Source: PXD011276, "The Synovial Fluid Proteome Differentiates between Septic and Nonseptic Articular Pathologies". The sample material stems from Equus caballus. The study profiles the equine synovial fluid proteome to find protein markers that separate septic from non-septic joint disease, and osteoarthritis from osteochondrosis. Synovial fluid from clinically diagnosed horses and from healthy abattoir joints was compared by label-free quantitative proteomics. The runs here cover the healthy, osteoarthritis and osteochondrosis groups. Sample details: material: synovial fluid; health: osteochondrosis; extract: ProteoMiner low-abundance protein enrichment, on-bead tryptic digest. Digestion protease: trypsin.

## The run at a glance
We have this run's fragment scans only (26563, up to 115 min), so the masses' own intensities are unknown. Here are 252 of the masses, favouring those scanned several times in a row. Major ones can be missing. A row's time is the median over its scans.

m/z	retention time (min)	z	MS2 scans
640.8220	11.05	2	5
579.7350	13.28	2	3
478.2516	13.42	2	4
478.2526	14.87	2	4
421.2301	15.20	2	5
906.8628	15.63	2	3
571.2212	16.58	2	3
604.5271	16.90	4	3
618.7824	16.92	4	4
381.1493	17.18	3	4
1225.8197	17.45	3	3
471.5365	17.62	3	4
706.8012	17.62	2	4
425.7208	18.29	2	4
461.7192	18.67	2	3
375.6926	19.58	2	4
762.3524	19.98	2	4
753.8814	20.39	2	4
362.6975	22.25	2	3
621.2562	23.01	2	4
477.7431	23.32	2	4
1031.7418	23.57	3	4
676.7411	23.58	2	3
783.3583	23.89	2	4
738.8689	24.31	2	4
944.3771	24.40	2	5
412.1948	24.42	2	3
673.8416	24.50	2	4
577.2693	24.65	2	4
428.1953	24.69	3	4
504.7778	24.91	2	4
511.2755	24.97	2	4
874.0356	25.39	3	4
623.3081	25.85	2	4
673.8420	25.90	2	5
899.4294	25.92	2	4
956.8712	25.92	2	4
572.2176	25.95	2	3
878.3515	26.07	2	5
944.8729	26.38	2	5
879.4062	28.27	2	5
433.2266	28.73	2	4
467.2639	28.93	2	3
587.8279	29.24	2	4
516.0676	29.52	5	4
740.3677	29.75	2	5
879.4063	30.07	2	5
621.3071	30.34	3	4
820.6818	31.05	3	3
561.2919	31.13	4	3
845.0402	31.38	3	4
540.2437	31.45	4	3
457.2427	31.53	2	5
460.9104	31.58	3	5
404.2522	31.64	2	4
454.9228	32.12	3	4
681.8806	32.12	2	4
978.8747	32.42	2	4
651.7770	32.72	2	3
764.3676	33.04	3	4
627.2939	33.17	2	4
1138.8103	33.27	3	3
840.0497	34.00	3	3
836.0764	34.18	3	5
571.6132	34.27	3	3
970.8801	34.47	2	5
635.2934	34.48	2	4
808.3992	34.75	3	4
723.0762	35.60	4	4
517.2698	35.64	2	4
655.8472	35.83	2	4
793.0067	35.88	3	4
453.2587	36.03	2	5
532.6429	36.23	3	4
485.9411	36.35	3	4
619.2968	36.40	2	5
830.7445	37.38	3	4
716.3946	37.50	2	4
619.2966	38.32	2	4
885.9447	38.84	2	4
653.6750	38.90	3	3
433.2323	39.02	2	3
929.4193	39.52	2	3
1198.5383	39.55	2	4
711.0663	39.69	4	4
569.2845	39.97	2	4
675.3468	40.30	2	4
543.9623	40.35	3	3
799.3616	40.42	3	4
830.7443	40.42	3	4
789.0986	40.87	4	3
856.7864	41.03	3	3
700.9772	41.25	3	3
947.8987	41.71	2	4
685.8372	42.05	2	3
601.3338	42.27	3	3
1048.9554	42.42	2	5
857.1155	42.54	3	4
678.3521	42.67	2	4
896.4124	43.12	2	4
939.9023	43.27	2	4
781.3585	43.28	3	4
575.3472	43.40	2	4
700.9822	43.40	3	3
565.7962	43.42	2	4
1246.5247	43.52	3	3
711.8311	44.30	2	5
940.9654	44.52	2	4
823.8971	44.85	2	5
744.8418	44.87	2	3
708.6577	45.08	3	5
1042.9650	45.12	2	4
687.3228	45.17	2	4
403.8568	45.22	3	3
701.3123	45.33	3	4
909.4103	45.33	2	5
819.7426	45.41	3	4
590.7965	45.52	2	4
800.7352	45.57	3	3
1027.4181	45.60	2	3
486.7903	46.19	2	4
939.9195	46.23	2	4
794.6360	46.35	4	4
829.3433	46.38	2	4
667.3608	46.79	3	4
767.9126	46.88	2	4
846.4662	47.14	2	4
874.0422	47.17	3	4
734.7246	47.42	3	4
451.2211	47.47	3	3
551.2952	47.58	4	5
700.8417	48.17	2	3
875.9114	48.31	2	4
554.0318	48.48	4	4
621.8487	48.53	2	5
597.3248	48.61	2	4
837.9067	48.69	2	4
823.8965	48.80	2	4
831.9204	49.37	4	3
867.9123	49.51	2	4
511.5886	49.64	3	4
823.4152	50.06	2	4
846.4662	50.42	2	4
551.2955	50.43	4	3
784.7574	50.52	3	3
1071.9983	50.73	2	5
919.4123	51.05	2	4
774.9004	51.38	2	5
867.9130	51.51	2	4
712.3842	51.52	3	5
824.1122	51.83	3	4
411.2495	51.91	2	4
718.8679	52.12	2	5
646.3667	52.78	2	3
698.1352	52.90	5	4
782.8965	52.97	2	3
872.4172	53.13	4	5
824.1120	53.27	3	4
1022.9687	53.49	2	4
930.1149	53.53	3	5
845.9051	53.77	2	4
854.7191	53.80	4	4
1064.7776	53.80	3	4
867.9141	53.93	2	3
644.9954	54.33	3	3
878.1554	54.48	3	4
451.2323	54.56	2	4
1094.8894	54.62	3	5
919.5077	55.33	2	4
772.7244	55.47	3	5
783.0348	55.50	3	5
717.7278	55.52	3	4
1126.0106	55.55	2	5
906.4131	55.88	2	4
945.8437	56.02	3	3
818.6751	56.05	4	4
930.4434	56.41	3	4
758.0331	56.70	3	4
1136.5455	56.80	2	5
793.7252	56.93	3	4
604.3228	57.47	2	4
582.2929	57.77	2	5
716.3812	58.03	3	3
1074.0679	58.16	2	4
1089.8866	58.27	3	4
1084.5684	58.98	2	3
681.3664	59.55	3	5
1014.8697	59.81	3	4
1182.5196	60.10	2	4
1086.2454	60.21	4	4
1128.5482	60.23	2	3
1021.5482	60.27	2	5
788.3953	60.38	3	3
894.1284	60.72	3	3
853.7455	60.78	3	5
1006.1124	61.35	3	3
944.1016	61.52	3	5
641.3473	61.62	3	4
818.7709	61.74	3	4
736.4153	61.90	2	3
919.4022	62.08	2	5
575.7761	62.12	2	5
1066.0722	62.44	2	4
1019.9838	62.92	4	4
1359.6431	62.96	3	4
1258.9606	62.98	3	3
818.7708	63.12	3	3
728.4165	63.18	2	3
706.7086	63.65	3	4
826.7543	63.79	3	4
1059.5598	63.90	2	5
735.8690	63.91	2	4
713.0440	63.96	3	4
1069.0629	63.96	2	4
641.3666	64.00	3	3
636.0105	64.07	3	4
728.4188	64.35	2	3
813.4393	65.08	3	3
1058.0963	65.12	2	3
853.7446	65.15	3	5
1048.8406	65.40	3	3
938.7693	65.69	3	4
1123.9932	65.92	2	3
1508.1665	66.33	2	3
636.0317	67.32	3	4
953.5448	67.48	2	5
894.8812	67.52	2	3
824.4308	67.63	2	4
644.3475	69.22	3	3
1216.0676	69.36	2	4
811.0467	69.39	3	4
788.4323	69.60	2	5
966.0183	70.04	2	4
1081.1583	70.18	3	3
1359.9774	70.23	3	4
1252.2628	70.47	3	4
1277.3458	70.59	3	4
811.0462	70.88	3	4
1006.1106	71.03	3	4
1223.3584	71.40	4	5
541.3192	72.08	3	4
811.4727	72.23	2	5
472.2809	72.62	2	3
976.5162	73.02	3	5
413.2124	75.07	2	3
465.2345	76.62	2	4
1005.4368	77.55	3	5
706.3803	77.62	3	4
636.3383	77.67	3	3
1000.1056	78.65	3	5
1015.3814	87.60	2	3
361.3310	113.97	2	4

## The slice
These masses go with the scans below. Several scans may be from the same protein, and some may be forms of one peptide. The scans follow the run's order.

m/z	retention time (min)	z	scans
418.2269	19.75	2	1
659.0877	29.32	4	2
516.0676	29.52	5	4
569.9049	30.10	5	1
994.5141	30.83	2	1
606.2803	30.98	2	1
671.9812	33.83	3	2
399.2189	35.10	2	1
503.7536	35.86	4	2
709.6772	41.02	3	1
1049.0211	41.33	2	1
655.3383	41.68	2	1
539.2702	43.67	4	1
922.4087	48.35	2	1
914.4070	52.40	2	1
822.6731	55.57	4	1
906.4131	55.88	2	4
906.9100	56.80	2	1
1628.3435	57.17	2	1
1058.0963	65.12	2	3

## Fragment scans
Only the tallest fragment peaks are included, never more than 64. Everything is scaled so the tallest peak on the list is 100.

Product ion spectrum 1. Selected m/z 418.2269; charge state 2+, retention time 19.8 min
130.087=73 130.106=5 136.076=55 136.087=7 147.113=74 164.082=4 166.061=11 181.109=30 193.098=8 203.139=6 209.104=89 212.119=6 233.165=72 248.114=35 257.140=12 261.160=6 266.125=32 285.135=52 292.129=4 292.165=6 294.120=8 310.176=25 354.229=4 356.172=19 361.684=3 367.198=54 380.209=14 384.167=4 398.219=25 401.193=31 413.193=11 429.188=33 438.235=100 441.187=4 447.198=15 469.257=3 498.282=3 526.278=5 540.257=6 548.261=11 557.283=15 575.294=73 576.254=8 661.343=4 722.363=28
Possible identities:
#1 LFHAGYK: firm, 99%
Protein: Prothrombin (F2, F7BFJ1)
What each peak is: {"438.235": "y4", "209.104": "internal HA", "147.113": "y1", "130.087": "y1-NH3", "575.294": "y5", "233.165": "a2", "136.076": "Imm-Y", "367.198": "y3", "285.135": "internal FH", "429.188": "internal HAGY", "266.125": "internal HAG", "181.109": "internal HA-CO", "722.363": "y6", "398.219": "b3", "310.176": "y2", "356.172": "internal FHA", "380.209": "b3-H2O", "257.140": "internal FH-CO", "413.193": "internal FHAG", "292.165": "y2-H2O", "261.160": "b2", "526.278": "b5", "292.129": "internal AGY", "469.257": "b4", "498.282": "a5", "361.684": "y6(2+)"}

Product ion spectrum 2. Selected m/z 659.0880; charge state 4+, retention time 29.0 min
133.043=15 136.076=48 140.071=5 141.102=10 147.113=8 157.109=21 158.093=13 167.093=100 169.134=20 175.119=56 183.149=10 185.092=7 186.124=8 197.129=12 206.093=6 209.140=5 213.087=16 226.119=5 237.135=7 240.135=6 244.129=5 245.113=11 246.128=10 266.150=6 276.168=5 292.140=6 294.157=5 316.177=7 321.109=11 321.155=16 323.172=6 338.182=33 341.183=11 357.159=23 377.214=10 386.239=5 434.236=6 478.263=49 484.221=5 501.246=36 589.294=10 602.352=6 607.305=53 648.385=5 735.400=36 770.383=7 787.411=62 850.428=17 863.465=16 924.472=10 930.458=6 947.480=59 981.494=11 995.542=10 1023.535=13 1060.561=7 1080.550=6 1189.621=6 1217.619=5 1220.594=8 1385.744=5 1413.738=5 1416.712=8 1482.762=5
Possible identities:
#1 RPIAFSDHVH[Carbamidomethyl]PVC[Carbamidomethyl]LPDKETTTR: fair, 65%
#2 RPIAFSDH[Carbamidomethyl]VHPVC[Carbamidomethyl]LPDKETTTR: speculative, 5%
Protein: Prothrombin (F2, F7BFJ1), if the peptide is right
What each peak is (top candidate): {"787.411": "b7", "947.480": "y8", "175.119": "y1", "607.305": "y5", "478.263": "y4", "735.400": "y6", "357.159": "internal PVC[Carbamidomethyl]", "157.109": "y1-H2O", "169.134": "internal PV-CO", "850.428": "y7", "213.087": "internal PD", "133.043": "Imm-C(cam)", "158.093": "y1-NH3", "1023.535": "b9", "197.129": "internal PV", "341.183": "internal PDK", "589.294": "y5-H2O", "924.472": "b8", "377.214": "y3", "995.542": "a9", "1220.594": "y10", "1416.712": "y12", "770.383": "b7-NH3", "237.135": "b2-NH3", "185.092": "internal PD-CO", "1060.561": "y9", "1189.621": "a10", "292.140": "internal H[Carbamidomethyl]P", "930.458": "y8-NH3", "294.157": "internal VH[Carbamidomethyl]", "1413.738": "b12", "244.129": "internal DK", "276.168": "y2", "1385.744": "a12", "1217.619": "b10"}

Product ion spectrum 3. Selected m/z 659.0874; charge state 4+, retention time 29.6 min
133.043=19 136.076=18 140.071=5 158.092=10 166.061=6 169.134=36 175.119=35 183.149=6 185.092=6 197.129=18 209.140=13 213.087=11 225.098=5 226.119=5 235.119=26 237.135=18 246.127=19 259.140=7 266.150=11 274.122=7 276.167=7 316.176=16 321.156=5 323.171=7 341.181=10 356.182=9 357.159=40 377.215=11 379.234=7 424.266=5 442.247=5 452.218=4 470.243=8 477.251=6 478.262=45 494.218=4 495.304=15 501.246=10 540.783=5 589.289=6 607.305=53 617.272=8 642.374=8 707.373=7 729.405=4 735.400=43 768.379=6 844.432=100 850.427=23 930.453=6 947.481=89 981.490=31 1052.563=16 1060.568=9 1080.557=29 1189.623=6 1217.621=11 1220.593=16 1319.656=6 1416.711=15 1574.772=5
Possible identities:
#1 [Carbamidomethyl]-RPIAFSDHVHPVC[Carbamidomethyl]LPDKETTTR: fair, 75%
Protein: Prothrombin (F2, F7BFJ1), if the peptide is right
What each peak is: {"844.432": "b7", "947.481": "y8", "607.305": "y5", "478.262": "y4", "735.400": "y6", "357.159": "internal PVC[Carbamidomethyl]", "169.134": "internal PV-CO", "175.119": "y1", "981.490": "b8", "1080.557": "b9", "235.119": "internal HP", "850.427": "y7", "133.043": "Imm-C(cam)", "246.127": "internal C[Carbamidomethyl]L-CO", "237.135": "internal HV", "197.129": "internal PV", "1052.563": "a9", "1220.593": "y10", "1416.711": "y12", "495.304": "b4", "209.140": "internal HV-CO", "377.215": "y3", "1217.621": "b10", "213.087": "internal PD", "341.181": "internal PDK", "158.092": "y1-NH3", "1060.568": "y9", "470.243": "internal PVC[Carbamidomethyl]L", "642.374": "b5", "259.140": "y2-NH3", "274.122": "internal C[Carbamidomethyl]L", "276.167": "y2", "707.373": "b12(2+)", "1319.656": "y11", "1189.623": "a10", "589.289": "y5-H2O", "930.453": "y8-NH3", "768.379": "y13-H2O(2+)", "185.092": "internal PD-CO", "424.266": "b3", "540.783": "b9(2+)", "729.405": "b6", "494.218": "internal HPVC[Carbamidomethyl]"}

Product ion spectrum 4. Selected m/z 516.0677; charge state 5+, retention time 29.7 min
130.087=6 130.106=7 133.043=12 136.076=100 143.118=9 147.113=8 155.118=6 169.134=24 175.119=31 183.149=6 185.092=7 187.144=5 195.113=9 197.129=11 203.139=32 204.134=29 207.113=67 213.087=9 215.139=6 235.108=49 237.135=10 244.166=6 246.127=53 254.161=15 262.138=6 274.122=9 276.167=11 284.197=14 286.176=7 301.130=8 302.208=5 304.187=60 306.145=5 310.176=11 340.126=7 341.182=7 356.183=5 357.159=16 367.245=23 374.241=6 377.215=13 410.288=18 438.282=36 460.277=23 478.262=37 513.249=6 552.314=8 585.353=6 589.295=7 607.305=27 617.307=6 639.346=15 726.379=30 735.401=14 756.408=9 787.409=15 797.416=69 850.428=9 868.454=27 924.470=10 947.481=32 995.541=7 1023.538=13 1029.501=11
Possible identities:
#1 RPIAFSDHVHPVC[Carbamidomethyl]LPDKETTTR: firm, 99%
Protein: Prothrombin (F2, F7BFJ1)
What each peak is: {"478.262": "y4", "438.282": "b4", "947.481": "y8", "175.119": "y1", "607.305": "y5", "367.245": "b3", "410.288": "a4", "357.159": "internal PVC[Carbamidomethyl]", "254.161": "b2", "787.409": "b7", "735.401": "y6", "1023.538": "b9", "377.215": "y3", "133.043": "Imm-C(cam)", "276.167": "y2", "237.135": "b2-NH3", "924.470": "b8", "850.428": "y7", "341.182": "internal PDK", "340.126": "internal SDH", "589.295": "y5-H2O", "995.541": "a9", "585.353": "b5", "306.145": "internal AFS"}

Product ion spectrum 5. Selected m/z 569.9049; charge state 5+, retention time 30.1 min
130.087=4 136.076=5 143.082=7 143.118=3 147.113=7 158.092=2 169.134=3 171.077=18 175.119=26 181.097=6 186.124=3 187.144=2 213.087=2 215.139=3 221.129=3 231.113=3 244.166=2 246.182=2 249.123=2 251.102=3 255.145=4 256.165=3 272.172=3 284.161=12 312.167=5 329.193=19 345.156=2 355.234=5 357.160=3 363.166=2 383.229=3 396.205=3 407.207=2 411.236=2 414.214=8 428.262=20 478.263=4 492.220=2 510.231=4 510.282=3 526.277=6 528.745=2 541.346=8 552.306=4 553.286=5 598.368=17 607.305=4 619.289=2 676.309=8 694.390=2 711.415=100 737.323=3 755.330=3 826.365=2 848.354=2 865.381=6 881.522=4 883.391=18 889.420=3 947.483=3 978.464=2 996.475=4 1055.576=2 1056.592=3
Compared with scan 4, the neutral mass is about 269.19 Da heavier. The peaks in common include that scan's y1, y4, y5 and y8. Shifted by that mass: that scan's b7 to 1056.592 (b9 here).
Possible identities:
#1 LRRPIAFSDHVHPVC[Carbamidomethyl]LPDKETTTR: good, 90%
Protein: Prothrombin (F2, F7BFJ1)
What each peak is: {"175.119": "y1", "996.475": "y17(2+)", "478.263": "y4", "607.305": "y5", "947.483": "y8", "1056.592": "b9", "158.092": "y1-NH3"}
Another precursor seems to contribute: FTNVGPDTMR, 2+, precursor 569.27. Ions: b2 249.123, b3 363.166, y3 407.207, y5 619.289, y6 676.309, y8 889.420

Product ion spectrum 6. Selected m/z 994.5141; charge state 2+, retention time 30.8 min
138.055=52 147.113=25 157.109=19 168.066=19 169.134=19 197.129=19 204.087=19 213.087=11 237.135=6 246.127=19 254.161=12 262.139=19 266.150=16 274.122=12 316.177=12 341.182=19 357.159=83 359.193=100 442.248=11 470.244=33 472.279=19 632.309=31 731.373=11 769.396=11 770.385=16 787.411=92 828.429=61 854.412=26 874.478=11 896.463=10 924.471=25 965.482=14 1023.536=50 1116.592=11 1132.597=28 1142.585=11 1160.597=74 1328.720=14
Against scan 4, this peptide measures about 588.29 Da lighter. Recurring here: that scan's b2, b7, b8 and b9. Shifted by that mass: scan 4's y6 to 147.113 (y1 here), y7 to 262.139 (y2 here), y8 to 359.193 (y3 here).
Possible identities:
#1 RPIAFSDHVHPVC[Carbamidomethyl]LPDK: firm, 99%
Protein: Prothrombin (F2, F7BFJ1)
What each peak is: {"359.193": "y3", "787.411": "b7", "357.159": "internal PVC[Carbamidomethyl]", "1160.597": "b10", "828.429": "y7", "1023.536": "b9", "470.244": "internal PVC[Carbamidomethyl]L", "632.309": "y5", "1132.597": "a10", "147.113": "y1", "924.471": "b8", "472.279": "y4", "262.139": "y2", "197.129": "internal PV", "169.134": "internal PV-CO", "246.127": "internal C[Carbamidomethyl]L-CO", "341.182": "y3-H2O", "770.385": "b7-NH3", "965.482": "y8", "254.161": "b2", "274.122": "internal C[Carbamidomethyl]L", "769.396": "b7-H2O", "1142.585": "b10-H2O", "731.373": "y6", "213.087": "internal PD", "237.135": "b2-NH3"}

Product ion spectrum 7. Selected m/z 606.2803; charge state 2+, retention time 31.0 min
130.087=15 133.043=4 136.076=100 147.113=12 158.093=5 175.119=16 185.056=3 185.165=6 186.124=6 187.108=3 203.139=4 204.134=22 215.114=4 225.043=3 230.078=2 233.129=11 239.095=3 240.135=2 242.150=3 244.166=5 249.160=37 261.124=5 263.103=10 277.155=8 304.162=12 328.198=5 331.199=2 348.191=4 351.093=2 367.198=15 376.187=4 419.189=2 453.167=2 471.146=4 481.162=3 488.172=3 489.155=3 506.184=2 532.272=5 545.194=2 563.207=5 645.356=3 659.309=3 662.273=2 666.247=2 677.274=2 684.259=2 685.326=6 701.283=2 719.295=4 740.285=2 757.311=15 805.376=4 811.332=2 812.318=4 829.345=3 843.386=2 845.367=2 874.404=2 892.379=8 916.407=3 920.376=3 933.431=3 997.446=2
Possible identities: no peptide assigned

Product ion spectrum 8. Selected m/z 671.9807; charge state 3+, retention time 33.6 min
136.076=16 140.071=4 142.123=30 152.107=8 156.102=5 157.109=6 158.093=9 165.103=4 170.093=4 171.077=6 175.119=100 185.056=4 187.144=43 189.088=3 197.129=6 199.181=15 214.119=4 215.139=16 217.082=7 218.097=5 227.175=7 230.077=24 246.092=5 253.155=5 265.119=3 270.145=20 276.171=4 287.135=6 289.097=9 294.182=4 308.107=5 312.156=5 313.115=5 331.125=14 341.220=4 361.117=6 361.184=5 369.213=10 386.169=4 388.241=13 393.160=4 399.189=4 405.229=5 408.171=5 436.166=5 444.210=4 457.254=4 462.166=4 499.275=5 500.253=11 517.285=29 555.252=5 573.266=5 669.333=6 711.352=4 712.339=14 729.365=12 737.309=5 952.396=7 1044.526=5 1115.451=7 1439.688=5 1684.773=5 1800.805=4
Possible identities:
#1 ITDNMFC[Carbamidomethyl]AGFKPDEGRR: firm, 99%
Protein: Prothrombin (F2, F7BFJ1)
What each peak is: {"175.119": "y1", "187.144": "a2", "517.285": "y4", "230.077": "internal DN", "215.139": "b2", "331.125": "internal TDN", "712.339": "y6-NH3", "388.241": "y3", "729.365": "y6", "158.093": "y1-NH3", "289.097": "internal C[Carbamidomethyl]AG", "217.082": "internal TD", "157.109": "y1-H2O", "361.117": "internal DNM", "197.129": "b2-H2O", "1044.526": "y9-NH3", "499.275": "y4-H2O", "555.252": "internal PDEGR", "308.107": "internal FC[Carbamidomethyl]", "218.097": "internal NM-CO", "246.092": "internal NM", "312.156": "b3-H2O", "1684.773": "y14", "313.115": "internal TDN-H2O", "1439.688": "y12", "436.166": "internal FC[Carbamidomethyl]AG", "444.210": "b4", "462.166": "internal TDNM", "393.160": "internal NMF", "711.352": "y6-H2O", "276.171": "internal FK", "189.088": "internal TD-CO"}

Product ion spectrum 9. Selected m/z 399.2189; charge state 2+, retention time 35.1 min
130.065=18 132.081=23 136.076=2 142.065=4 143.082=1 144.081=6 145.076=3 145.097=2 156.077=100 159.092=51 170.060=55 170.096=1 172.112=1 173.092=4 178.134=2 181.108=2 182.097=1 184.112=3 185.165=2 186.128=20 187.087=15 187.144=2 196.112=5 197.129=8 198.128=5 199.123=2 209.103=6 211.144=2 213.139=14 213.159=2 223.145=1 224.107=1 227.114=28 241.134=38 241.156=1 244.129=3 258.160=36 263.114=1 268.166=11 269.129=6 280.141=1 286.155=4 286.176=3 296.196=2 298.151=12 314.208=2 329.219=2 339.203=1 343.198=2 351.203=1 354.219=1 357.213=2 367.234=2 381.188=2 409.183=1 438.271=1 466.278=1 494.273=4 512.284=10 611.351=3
Possible identities:
#1 WVLTAAH: firm, 98%
Protein: Prothrombin (F2, F7BFJ1) (or a close relative)
What each peak is: {"156.077": "y1", "159.092": "Imm-W", "258.160": "a2", "227.114": "y2", "298.151": "y3", "268.166": "internal LTA-H2O", "512.284": "y5", "209.103": "y2-H2O", "286.155": "b2", "173.092": "internal TA", "494.273": "y5-H2O", "286.176": "internal LTA", "244.129": "internal TAA", "611.351": "y6", "185.165": "internal VL-CO", "296.196": "internal VLT-H2O", "357.213": "internal LTAA", "213.159": "internal VL", "381.188": "y4-H2O", "314.208": "internal VLT", "145.097": "internal TA-CO", "280.141": "y3-H2O", "143.082": "internal AA"}

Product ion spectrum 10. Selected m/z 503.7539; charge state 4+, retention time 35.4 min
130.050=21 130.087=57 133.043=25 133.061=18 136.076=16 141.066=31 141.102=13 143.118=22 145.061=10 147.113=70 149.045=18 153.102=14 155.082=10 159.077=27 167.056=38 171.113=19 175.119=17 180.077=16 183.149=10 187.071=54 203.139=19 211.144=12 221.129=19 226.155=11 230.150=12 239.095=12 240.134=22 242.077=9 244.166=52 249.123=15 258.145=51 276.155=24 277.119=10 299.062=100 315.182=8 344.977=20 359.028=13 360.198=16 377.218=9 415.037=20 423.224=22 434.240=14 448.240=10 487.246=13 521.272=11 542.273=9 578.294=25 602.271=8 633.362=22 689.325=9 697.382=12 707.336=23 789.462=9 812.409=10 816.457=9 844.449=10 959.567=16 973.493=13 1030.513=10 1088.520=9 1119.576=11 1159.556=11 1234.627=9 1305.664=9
Possible identities:
#1 KTFGSGEADC[Carbamidomethyl]GLRPLFEK: firm, 99%
Protein: Prothrombin (F2, F7BFJ1)
What each peak is: {"147.113": "y1", "130.087": "y1-NH3", "258.145": "y2-H2O", "133.043": "Imm-C(cam)", "578.294": "b6", "276.155": "y2", "707.336": "b7", "633.362": "y5", "423.224": "y3", "959.567": "y8", "434.240": "b4", "487.246": "internal C[Carbamidomethyl]GLR", "230.150": "b2", "521.272": "b5", "1305.664": "y11", "789.462": "y6", "689.325": "b7-H2O", "1234.627": "y10", "377.218": "b3"}

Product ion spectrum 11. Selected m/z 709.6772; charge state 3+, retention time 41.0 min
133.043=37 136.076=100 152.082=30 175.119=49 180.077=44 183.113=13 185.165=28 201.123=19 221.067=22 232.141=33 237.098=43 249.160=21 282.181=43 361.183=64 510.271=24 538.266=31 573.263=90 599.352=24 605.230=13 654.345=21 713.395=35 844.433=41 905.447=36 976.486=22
Possible identities:
#1 IRITDNMFC[Carbamidomethyl]AGFKPDEGR: firm, 99%
Protein: Prothrombin (F2, F7BFJ1)
What each peak is: {"573.263": "y5", "361.183": "y3", "175.119": "y1", "844.433": "b7", "133.043": "Imm-C(cam)", "905.447": "y8", "713.395": "b6", "232.141": "y2", "599.352": "b5", "976.486": "y9"}

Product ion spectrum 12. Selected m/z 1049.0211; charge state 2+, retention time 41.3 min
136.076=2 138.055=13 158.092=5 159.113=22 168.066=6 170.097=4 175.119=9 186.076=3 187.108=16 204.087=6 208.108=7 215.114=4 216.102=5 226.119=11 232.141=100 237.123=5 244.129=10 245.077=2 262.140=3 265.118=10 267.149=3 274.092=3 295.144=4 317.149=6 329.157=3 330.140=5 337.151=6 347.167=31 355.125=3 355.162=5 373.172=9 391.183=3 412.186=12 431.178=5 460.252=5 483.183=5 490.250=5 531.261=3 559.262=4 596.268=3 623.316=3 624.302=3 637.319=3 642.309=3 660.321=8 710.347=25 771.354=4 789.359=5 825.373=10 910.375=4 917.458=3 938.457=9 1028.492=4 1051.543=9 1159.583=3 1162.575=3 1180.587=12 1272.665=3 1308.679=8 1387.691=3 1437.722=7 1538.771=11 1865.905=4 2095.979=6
Possible identities:
#1 SVEDKTEKELLDSYIDGR: firm, 99%
Protein: Prothrombin (F2, F7BFJ1)
What each peak is: {"232.141": "y2", "347.167": "y3", "710.347": "y6", "159.113": "a2", "187.108": "b2", "1180.587": "y10", "1538.771": "y13", "244.129": "internal DK", "825.373": "y7", "1051.543": "y9", "938.457": "y8", "373.172": "internal EDK", "175.119": "y1", "1308.679": "y11", "660.321": "b6", "1437.722": "y12", "789.359": "b7", "355.162": "internal EDK-H2O", "431.178": "b4", "158.092": "y1-NH3", "330.140": "y3-NH3", "460.252": "y4", "215.114": "y2-NH3", "1865.905": "b16", "1028.492": "b9-H2O", "771.354": "b7-H2O", "642.309": "b6-H2O", "329.157": "y3-H2O", "1387.691": "b12", "1159.583": "b10", "623.316": "y5", "1272.665": "b11", "917.458": "b8", "1162.575": "y10-H2O", "136.076": "Imm-Y", "245.077": "internal ED"}

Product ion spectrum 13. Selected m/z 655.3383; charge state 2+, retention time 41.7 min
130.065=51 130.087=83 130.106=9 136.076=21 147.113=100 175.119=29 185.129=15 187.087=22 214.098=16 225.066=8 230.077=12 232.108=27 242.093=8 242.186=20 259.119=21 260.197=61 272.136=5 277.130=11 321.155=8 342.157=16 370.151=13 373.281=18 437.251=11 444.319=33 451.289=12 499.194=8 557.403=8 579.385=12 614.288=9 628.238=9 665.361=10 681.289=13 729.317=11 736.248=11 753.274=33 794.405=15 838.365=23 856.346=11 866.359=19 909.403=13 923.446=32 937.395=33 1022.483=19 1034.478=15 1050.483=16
Possible identities:
#1 DNLDRDIALLK + an aluminium ion in place of three protons (+23.958 Da) (site open): good, 90%
Protein: Prothrombin (F2, F7BFJ1)
What each peak is: {"147.113": "y1", "130.087": "y1-NH3", "260.197": "y2", "753.274": "b6", "444.319": "y4", "937.395": "b8", "838.365": "a7", "242.186": "y2-H2O", "1022.483": "a9", "866.359": "b7", "373.281": "y3", "1050.483": "b9", "185.129": "internal IA", "909.403": "a8", "230.077": "b2", "736.248": "b6-NH3", "614.288": "b5", "557.403": "y5", "272.136": "internal DR"}

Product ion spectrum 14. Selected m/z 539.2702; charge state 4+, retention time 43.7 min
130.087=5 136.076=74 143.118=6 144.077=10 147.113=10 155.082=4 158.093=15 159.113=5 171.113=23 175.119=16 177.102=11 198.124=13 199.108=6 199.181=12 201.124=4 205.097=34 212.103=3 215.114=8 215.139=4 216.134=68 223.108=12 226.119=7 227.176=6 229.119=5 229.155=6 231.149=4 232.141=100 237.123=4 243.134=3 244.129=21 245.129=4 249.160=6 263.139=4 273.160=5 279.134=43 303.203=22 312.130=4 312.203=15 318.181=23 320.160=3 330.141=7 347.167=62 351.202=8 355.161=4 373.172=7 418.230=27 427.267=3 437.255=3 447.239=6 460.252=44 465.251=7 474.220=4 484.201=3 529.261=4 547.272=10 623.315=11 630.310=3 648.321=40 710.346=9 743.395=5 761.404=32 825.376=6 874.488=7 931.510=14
Compared with scan 12, this peptide measures about 57.02 Da heavier. Recurring here: scan 12's y1, y2, y3, y4, y5, y6 and y7. Moved by the same mass: scan 12's b2 to 244.129.
Possible identities:
#1 [Carbamidomethyl]-SVEDKTEKELLDSYIDGR: fair, 75%
Protein: Prothrombin (F2, F7BFJ1), if the peptide is right
What each peak is: {"232.141": "y2", "136.076": "Imm-Y", "216.134": "a2", "347.167": "y3", "460.252": "y4", "244.129": "b2", "175.119": "y1", "158.093": "y1-NH3", "199.181": "internal LL-CO", "623.315": "y5", "710.346": "y6", "215.114": "y2-NH3", "226.119": "b2-H2O", "373.172": "b3", "330.141": "y3-NH3", "825.376": "y7", "227.176": "internal LL", "229.119": "internal VE", "355.161": "b3-H2O", "215.139": "internal EL-CO", "201.124": "internal VE-CO", "474.220": "internal EDKT", "243.134": "internal EL"}

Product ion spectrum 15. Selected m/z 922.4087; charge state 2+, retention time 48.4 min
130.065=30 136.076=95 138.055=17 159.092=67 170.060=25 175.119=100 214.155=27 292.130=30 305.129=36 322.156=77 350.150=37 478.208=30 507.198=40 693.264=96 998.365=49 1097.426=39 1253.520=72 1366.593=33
Possible identities:
#1 WYQIGVVSW[Dioxidation]GEGC[Carbamidomethyl]DR: good, 90%
Protein: Prothrombin (F2, F7BFJ1)
What each peak is: {"175.119": "y1", "693.264": "y6", "136.076": "Imm-Y", "322.156": "a2", "1253.520": "y11", "159.092": "Imm-W", "998.365": "y8", "507.198": "y4", "1097.426": "y9", "350.150": "b2", "1366.593": "y12", "478.208": "b3", "292.130": "internal YQ"}

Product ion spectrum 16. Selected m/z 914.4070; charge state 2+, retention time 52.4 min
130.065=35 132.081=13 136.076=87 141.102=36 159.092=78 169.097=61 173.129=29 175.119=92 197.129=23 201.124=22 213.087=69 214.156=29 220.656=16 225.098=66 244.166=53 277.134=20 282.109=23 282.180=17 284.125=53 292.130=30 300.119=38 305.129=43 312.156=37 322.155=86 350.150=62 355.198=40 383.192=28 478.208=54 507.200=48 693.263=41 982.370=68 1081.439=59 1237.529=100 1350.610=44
Relative to scan 15, the neutral mass is about 16.00 Da lighter. Recurring here: that scan's b2, b3, y1, y4 and y6. Shifted by that mass: that scan's y8 to 982.370, y9 to 1081.439, y11 to 1237.529, y12 to 1350.610.
Possible identities:
#1 WYQIGVVSW[Oxidation]GEGC[Carbamidomethyl]DR: fair, 75%
Protein: Prothrombin (F2, F7BFJ1), if the peptide is right
What each peak is: {"1237.529": "y11", "175.119": "y1", "136.076": "Imm-Y", "322.155": "a2", "159.092": "Imm-W", "982.370": "y8", "350.150": "b2", "1081.439": "y9", "478.208": "b3", "507.200": "y4", "1350.610": "y12", "693.263": "y6", "292.130": "internal YQ"}

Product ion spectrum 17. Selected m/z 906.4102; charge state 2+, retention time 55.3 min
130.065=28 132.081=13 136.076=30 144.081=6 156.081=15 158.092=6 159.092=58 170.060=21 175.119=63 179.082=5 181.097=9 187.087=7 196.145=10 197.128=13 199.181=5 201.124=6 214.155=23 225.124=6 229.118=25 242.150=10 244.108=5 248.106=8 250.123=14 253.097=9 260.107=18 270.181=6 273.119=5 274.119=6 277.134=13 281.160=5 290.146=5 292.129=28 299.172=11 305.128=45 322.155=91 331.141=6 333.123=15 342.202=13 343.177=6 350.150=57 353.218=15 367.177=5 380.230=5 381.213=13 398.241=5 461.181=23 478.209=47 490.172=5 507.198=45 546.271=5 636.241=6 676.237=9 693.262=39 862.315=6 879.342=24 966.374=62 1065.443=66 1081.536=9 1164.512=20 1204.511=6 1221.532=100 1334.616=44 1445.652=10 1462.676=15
Relative to scan 15, the neutral mass is about 32.00 Da lighter. Recurring here: scan 15's b2, b3, y1, y4 and y6. Shifted by that mass: scan 15's y8 to 966.374, y9 to 1065.443, y11 to 1221.532, y12 to 1334.616.
Possible identities:
#1 WYQIGVVSWGEGC[Carbamidomethyl]DR: firm, 99%
Protein: Prothrombin (F2, F7BFJ1)
What each peak is: {"1221.532": "y11", "322.155": "a2", "1065.443": "y9", "175.119": "y1", "966.374": "y8", "159.092": "Imm-W", "350.150": "b2", "478.209": "b3", "507.198": "y4", "1334.616": "y12", "693.262": "y6", "136.076": "Imm-Y", "292.129": "internal YQ", "879.342": "y7", "214.155": "internal QI-CO", "461.181": "b3-NH3", "1164.512": "y10", "1462.676": "y13", "299.172": "internal QIG", "242.150": "internal QI", "1445.652": "y13-NH3", "676.237": "y6-NH3", "862.315": "y7-NH3", "636.241": "y5", "158.092": "y1-NH3", "1204.511": "y11-NH3", "274.119": "internal SW", "331.141": "internal SWG", "270.181": "internal IGV", "273.119": "y2-NH3", "244.108": "internal WG", "398.241": "internal QIGV", "490.172": "y4-NH3", "290.146": "y2"}

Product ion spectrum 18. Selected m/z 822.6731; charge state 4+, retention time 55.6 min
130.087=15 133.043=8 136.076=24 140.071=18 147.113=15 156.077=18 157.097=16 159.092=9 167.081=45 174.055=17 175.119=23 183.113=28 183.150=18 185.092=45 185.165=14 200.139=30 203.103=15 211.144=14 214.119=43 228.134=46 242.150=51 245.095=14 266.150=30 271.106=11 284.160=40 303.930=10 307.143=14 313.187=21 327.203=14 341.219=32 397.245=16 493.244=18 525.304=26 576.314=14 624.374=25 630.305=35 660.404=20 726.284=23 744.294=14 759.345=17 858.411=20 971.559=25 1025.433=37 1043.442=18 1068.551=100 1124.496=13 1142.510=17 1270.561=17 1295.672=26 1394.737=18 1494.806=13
Possible identities:
#1 ETW[Dioxidation]TGHIGEVQPSVLQVVNLPIVEHSVC[Carbamidomethyl]K: speculative, 35%
Protein: Prothrombin (F2, F7BFJ1), if the peptide is right
What each peak is: {"1068.551": "y9", "284.160": "internal PSV", "1025.433": "b9-H2O", "630.305": "y5", "341.219": "internal VLQ", "266.150": "internal PSV-H2O", "525.304": "internal PSVLQ", "1295.672": "y11", "624.374": "internal PSVLQV", "726.284": "b6-H2O", "313.187": "internal VVN", "858.411": "y7", "1043.442": "b9", "493.244": "y4", "1394.737": "y12", "1270.561": "b11", "1142.510": "b10", "759.345": "y6", "397.245": "internal PSVL", "203.103": "a2", "130.087": "y1-NH3", "147.113": "y1", "744.294": "b6", "307.143": "y2", "327.203": "internal QVV", "576.314": "internal PIVEH", "1124.496": "b10-H2O", "159.092": "Imm-W", "133.043": "Imm-C(cam)"}

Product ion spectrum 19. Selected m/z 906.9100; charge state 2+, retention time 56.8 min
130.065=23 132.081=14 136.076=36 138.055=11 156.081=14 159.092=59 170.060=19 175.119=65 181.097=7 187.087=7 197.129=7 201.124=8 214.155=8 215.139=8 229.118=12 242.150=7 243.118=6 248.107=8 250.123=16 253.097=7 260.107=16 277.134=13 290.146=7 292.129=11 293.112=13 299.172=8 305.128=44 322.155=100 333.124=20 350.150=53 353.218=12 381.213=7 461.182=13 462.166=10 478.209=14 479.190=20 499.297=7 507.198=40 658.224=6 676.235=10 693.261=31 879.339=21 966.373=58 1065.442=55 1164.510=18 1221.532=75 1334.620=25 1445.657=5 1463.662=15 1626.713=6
Relative to scan 17, this peptide measures about 1.00 Da heavier. Shared peaks include scan 17's y4, y6, y7, y8, y9, y10, y11 and y12. Moved by the same mass: scan 17's y13 to 1463.662.
Possible identities:
#1 WYQ[Deamidated]IGVVSWGEGC[Carbamidomethyl]DR: good, 85%
Protein: Prothrombin (F2, F7BFJ1)
What each peak is: {"322.155": "a2", "1221.532": "y11", "175.119": "y1", "159.092": "Imm-W", "966.373": "y8", "1065.442": "y9", "350.150": "b2", "507.198": "y4", "136.076": "Imm-Y", "693.261": "y6", "1334.620": "y12", "879.339": "y7", "479.190": "b3", "1164.510": "y10", "1463.662": "y13", "293.112": "internal YQ[Deamidated]", "461.182": "b3-H2O", "676.235": "y6-NH3", "462.166": "b3-NH3", "290.146": "y2", "1626.713": "y14", "1445.657": "y13-H2O"}

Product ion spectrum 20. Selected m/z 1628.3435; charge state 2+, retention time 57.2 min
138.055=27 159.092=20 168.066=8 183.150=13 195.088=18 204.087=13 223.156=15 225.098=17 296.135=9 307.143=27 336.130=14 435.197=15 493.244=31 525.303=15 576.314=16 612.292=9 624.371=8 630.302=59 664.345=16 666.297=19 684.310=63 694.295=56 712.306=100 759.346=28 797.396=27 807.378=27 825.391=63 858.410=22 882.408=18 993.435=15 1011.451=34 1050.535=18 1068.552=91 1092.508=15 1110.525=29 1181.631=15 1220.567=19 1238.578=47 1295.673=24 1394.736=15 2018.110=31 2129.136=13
Possible identities:
#1 ETWTGHIGEVQPSVLQVVNLPIVEHSVC[Carbamidomethyl]K: firm, 99%
Protein: Prothrombin (F2, F7BFJ1)
What each peak is: {"712.306": "b6", "1068.552": "y9", "825.391": "b7", "684.310": "a6", "630.302": "y5", "694.295": "b6-H2O", "1238.578": "b11", "1011.451": "b9", "2018.110": "y18", "493.244": "y4", "1110.525": "b10", "759.346": "y6", "797.396": "a7", "807.378": "b7-H2O", "307.143": "y2", "1295.673": "y11", "858.410": "y7", "159.092": "Imm-W", "1220.567": "b11-H2O", "195.088": "internal GH", "882.408": "b8", "1050.535": "y9-H2O", "225.098": "internal HS", "576.314": "internal PIVEH", "1394.736": "y12", "525.303": "internal PSVLQ", "1092.508": "b10-H2O", "1181.631": "y10", "993.435": "b9-H2O", "2129.136": "y19-NH3", "296.135": "internal TGH", "612.292": "y5-H2O", "624.371": "internal PSVLQV"}

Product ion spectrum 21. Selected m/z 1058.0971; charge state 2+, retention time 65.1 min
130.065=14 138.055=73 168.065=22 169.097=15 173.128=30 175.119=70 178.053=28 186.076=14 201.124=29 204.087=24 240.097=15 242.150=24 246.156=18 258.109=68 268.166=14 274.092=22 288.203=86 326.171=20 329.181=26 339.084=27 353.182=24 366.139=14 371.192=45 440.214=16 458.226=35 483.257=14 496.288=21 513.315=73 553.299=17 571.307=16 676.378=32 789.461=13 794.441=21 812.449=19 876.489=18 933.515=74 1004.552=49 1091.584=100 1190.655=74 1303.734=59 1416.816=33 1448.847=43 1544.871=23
Possible identities:
#1 TVQELQLLVSAGSLYPAVAR: fair, 75%
What each peak is: {"1091.584": "y11", "933.515": "y9", "1190.655": "y12", "513.315": "y5", "175.119": "y1", "258.109": "internal QE", "1303.734": "y13", "1004.552": "y10", "371.192": "internal QEL", "458.226": "b4", "1416.816": "y14", "676.378": "y6", "173.128": "a2", "201.124": "b2", "329.181": "b3", "353.182": "internal QEL-H2O", "242.150": "internal LQ", "1544.871": "y15", "794.441": "b7-H2O", "496.288": "y5-NH3", "812.449": "b7", "246.156": "y2", "876.489": "y8", "553.299": "b5-H2O", "440.214": "b4-H2O", "571.307": "b5", "169.097": "internal PA", "240.097": "internal QE-H2O", "268.166": "internal PAV", "789.461": "y7"}

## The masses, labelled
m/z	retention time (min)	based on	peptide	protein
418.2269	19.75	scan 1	LFHAGYK	Prothrombin (F7BFJ1)
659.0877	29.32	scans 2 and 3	[Carbamidomethyl]-RPIAFSDHVHPVC[Carbamidomethyl]LPDKETTTR (uncertain)	Prothrombin (F7BFJ1), if the peptide is right
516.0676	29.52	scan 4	RPIAFSDHVHPVC[Carbamidomethyl]LPDKETTTR	Prothrombin (F7BFJ1)
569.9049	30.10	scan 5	LRRPIAFSDHVHPVC[Carbamidomethyl]LPDKETTTR	Prothrombin (F7BFJ1)
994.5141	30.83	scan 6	RPIAFSDHVHPVC[Carbamidomethyl]LPDK	Prothrombin (F7BFJ1)
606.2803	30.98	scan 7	unknown	-
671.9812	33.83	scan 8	ITDNMFC[Carbamidomethyl]AGFKPDEGRR	Prothrombin (F7BFJ1)
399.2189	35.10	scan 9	WVLTAAH	Prothrombin (F7BFJ1) (or a close relative)
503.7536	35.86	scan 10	KTFGSGEADC[Carbamidomethyl]GLRPLFEK	Prothrombin (F7BFJ1)
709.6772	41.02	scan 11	IRITDNMFC[Carbamidomethyl]AGFKPDEGR	Prothrombin (F7BFJ1)
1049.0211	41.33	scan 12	SVEDKTEKELLDSYIDGR	Prothrombin (F7BFJ1)
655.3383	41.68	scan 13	DNLDRDIALLK with an aluminium ion in place of three protons (+23.958 Da); the site is not settled	Prothrombin (F7BFJ1)
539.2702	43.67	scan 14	[Carbamidomethyl]-SVEDKTEKELLDSYIDGR (uncertain)	Prothrombin (F7BFJ1), if the peptide is right
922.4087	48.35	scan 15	WYQIGVVSW[Dioxidation]GEGC[Carbamidomethyl]DR	Prothrombin (F7BFJ1)
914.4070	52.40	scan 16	WYQIGVVSW[Oxidation]GEGC[Carbamidomethyl]DR (uncertain)	Prothrombin (F7BFJ1), if the peptide is right
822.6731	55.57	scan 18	ETW[Dioxidation]TGHIGEVQPSVLQVVNLPIVEHSVC[Carbamidomethyl]K (only a guess)	Prothrombin (F7BFJ1), if the peptide is right
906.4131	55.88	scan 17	WYQIGVVSWGEGC[Carbamidomethyl]DR	Prothrombin (F7BFJ1)
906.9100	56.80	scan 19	WYQ[Deamidated]IGVVSWGEGC[Carbamidomethyl]DR	Prothrombin (F7BFJ1)
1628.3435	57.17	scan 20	ETWTGHIGEVQPSVLQVVNLPIVEHSVC[Carbamidomethyl]K	Prothrombin (F7BFJ1)
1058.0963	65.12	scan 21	TVQELQLLVSAGSLYPAVAR (uncertain)	-

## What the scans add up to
- Scans 1, 4, 5, 6, 8, 9, 10, 11, 12, 13, 15, 17, 19 and 20: 12 peptides of Prothrombin (F2, F7BFJ1). These scans cover residues 327-344, 346-363, 400-406, 457-498, 509-537, 542-560 and 582-596 of its 622 residues. 1 of the peptides could also come from a close relative. Scans 2, 3, 14, 16 and 18 may belong here too.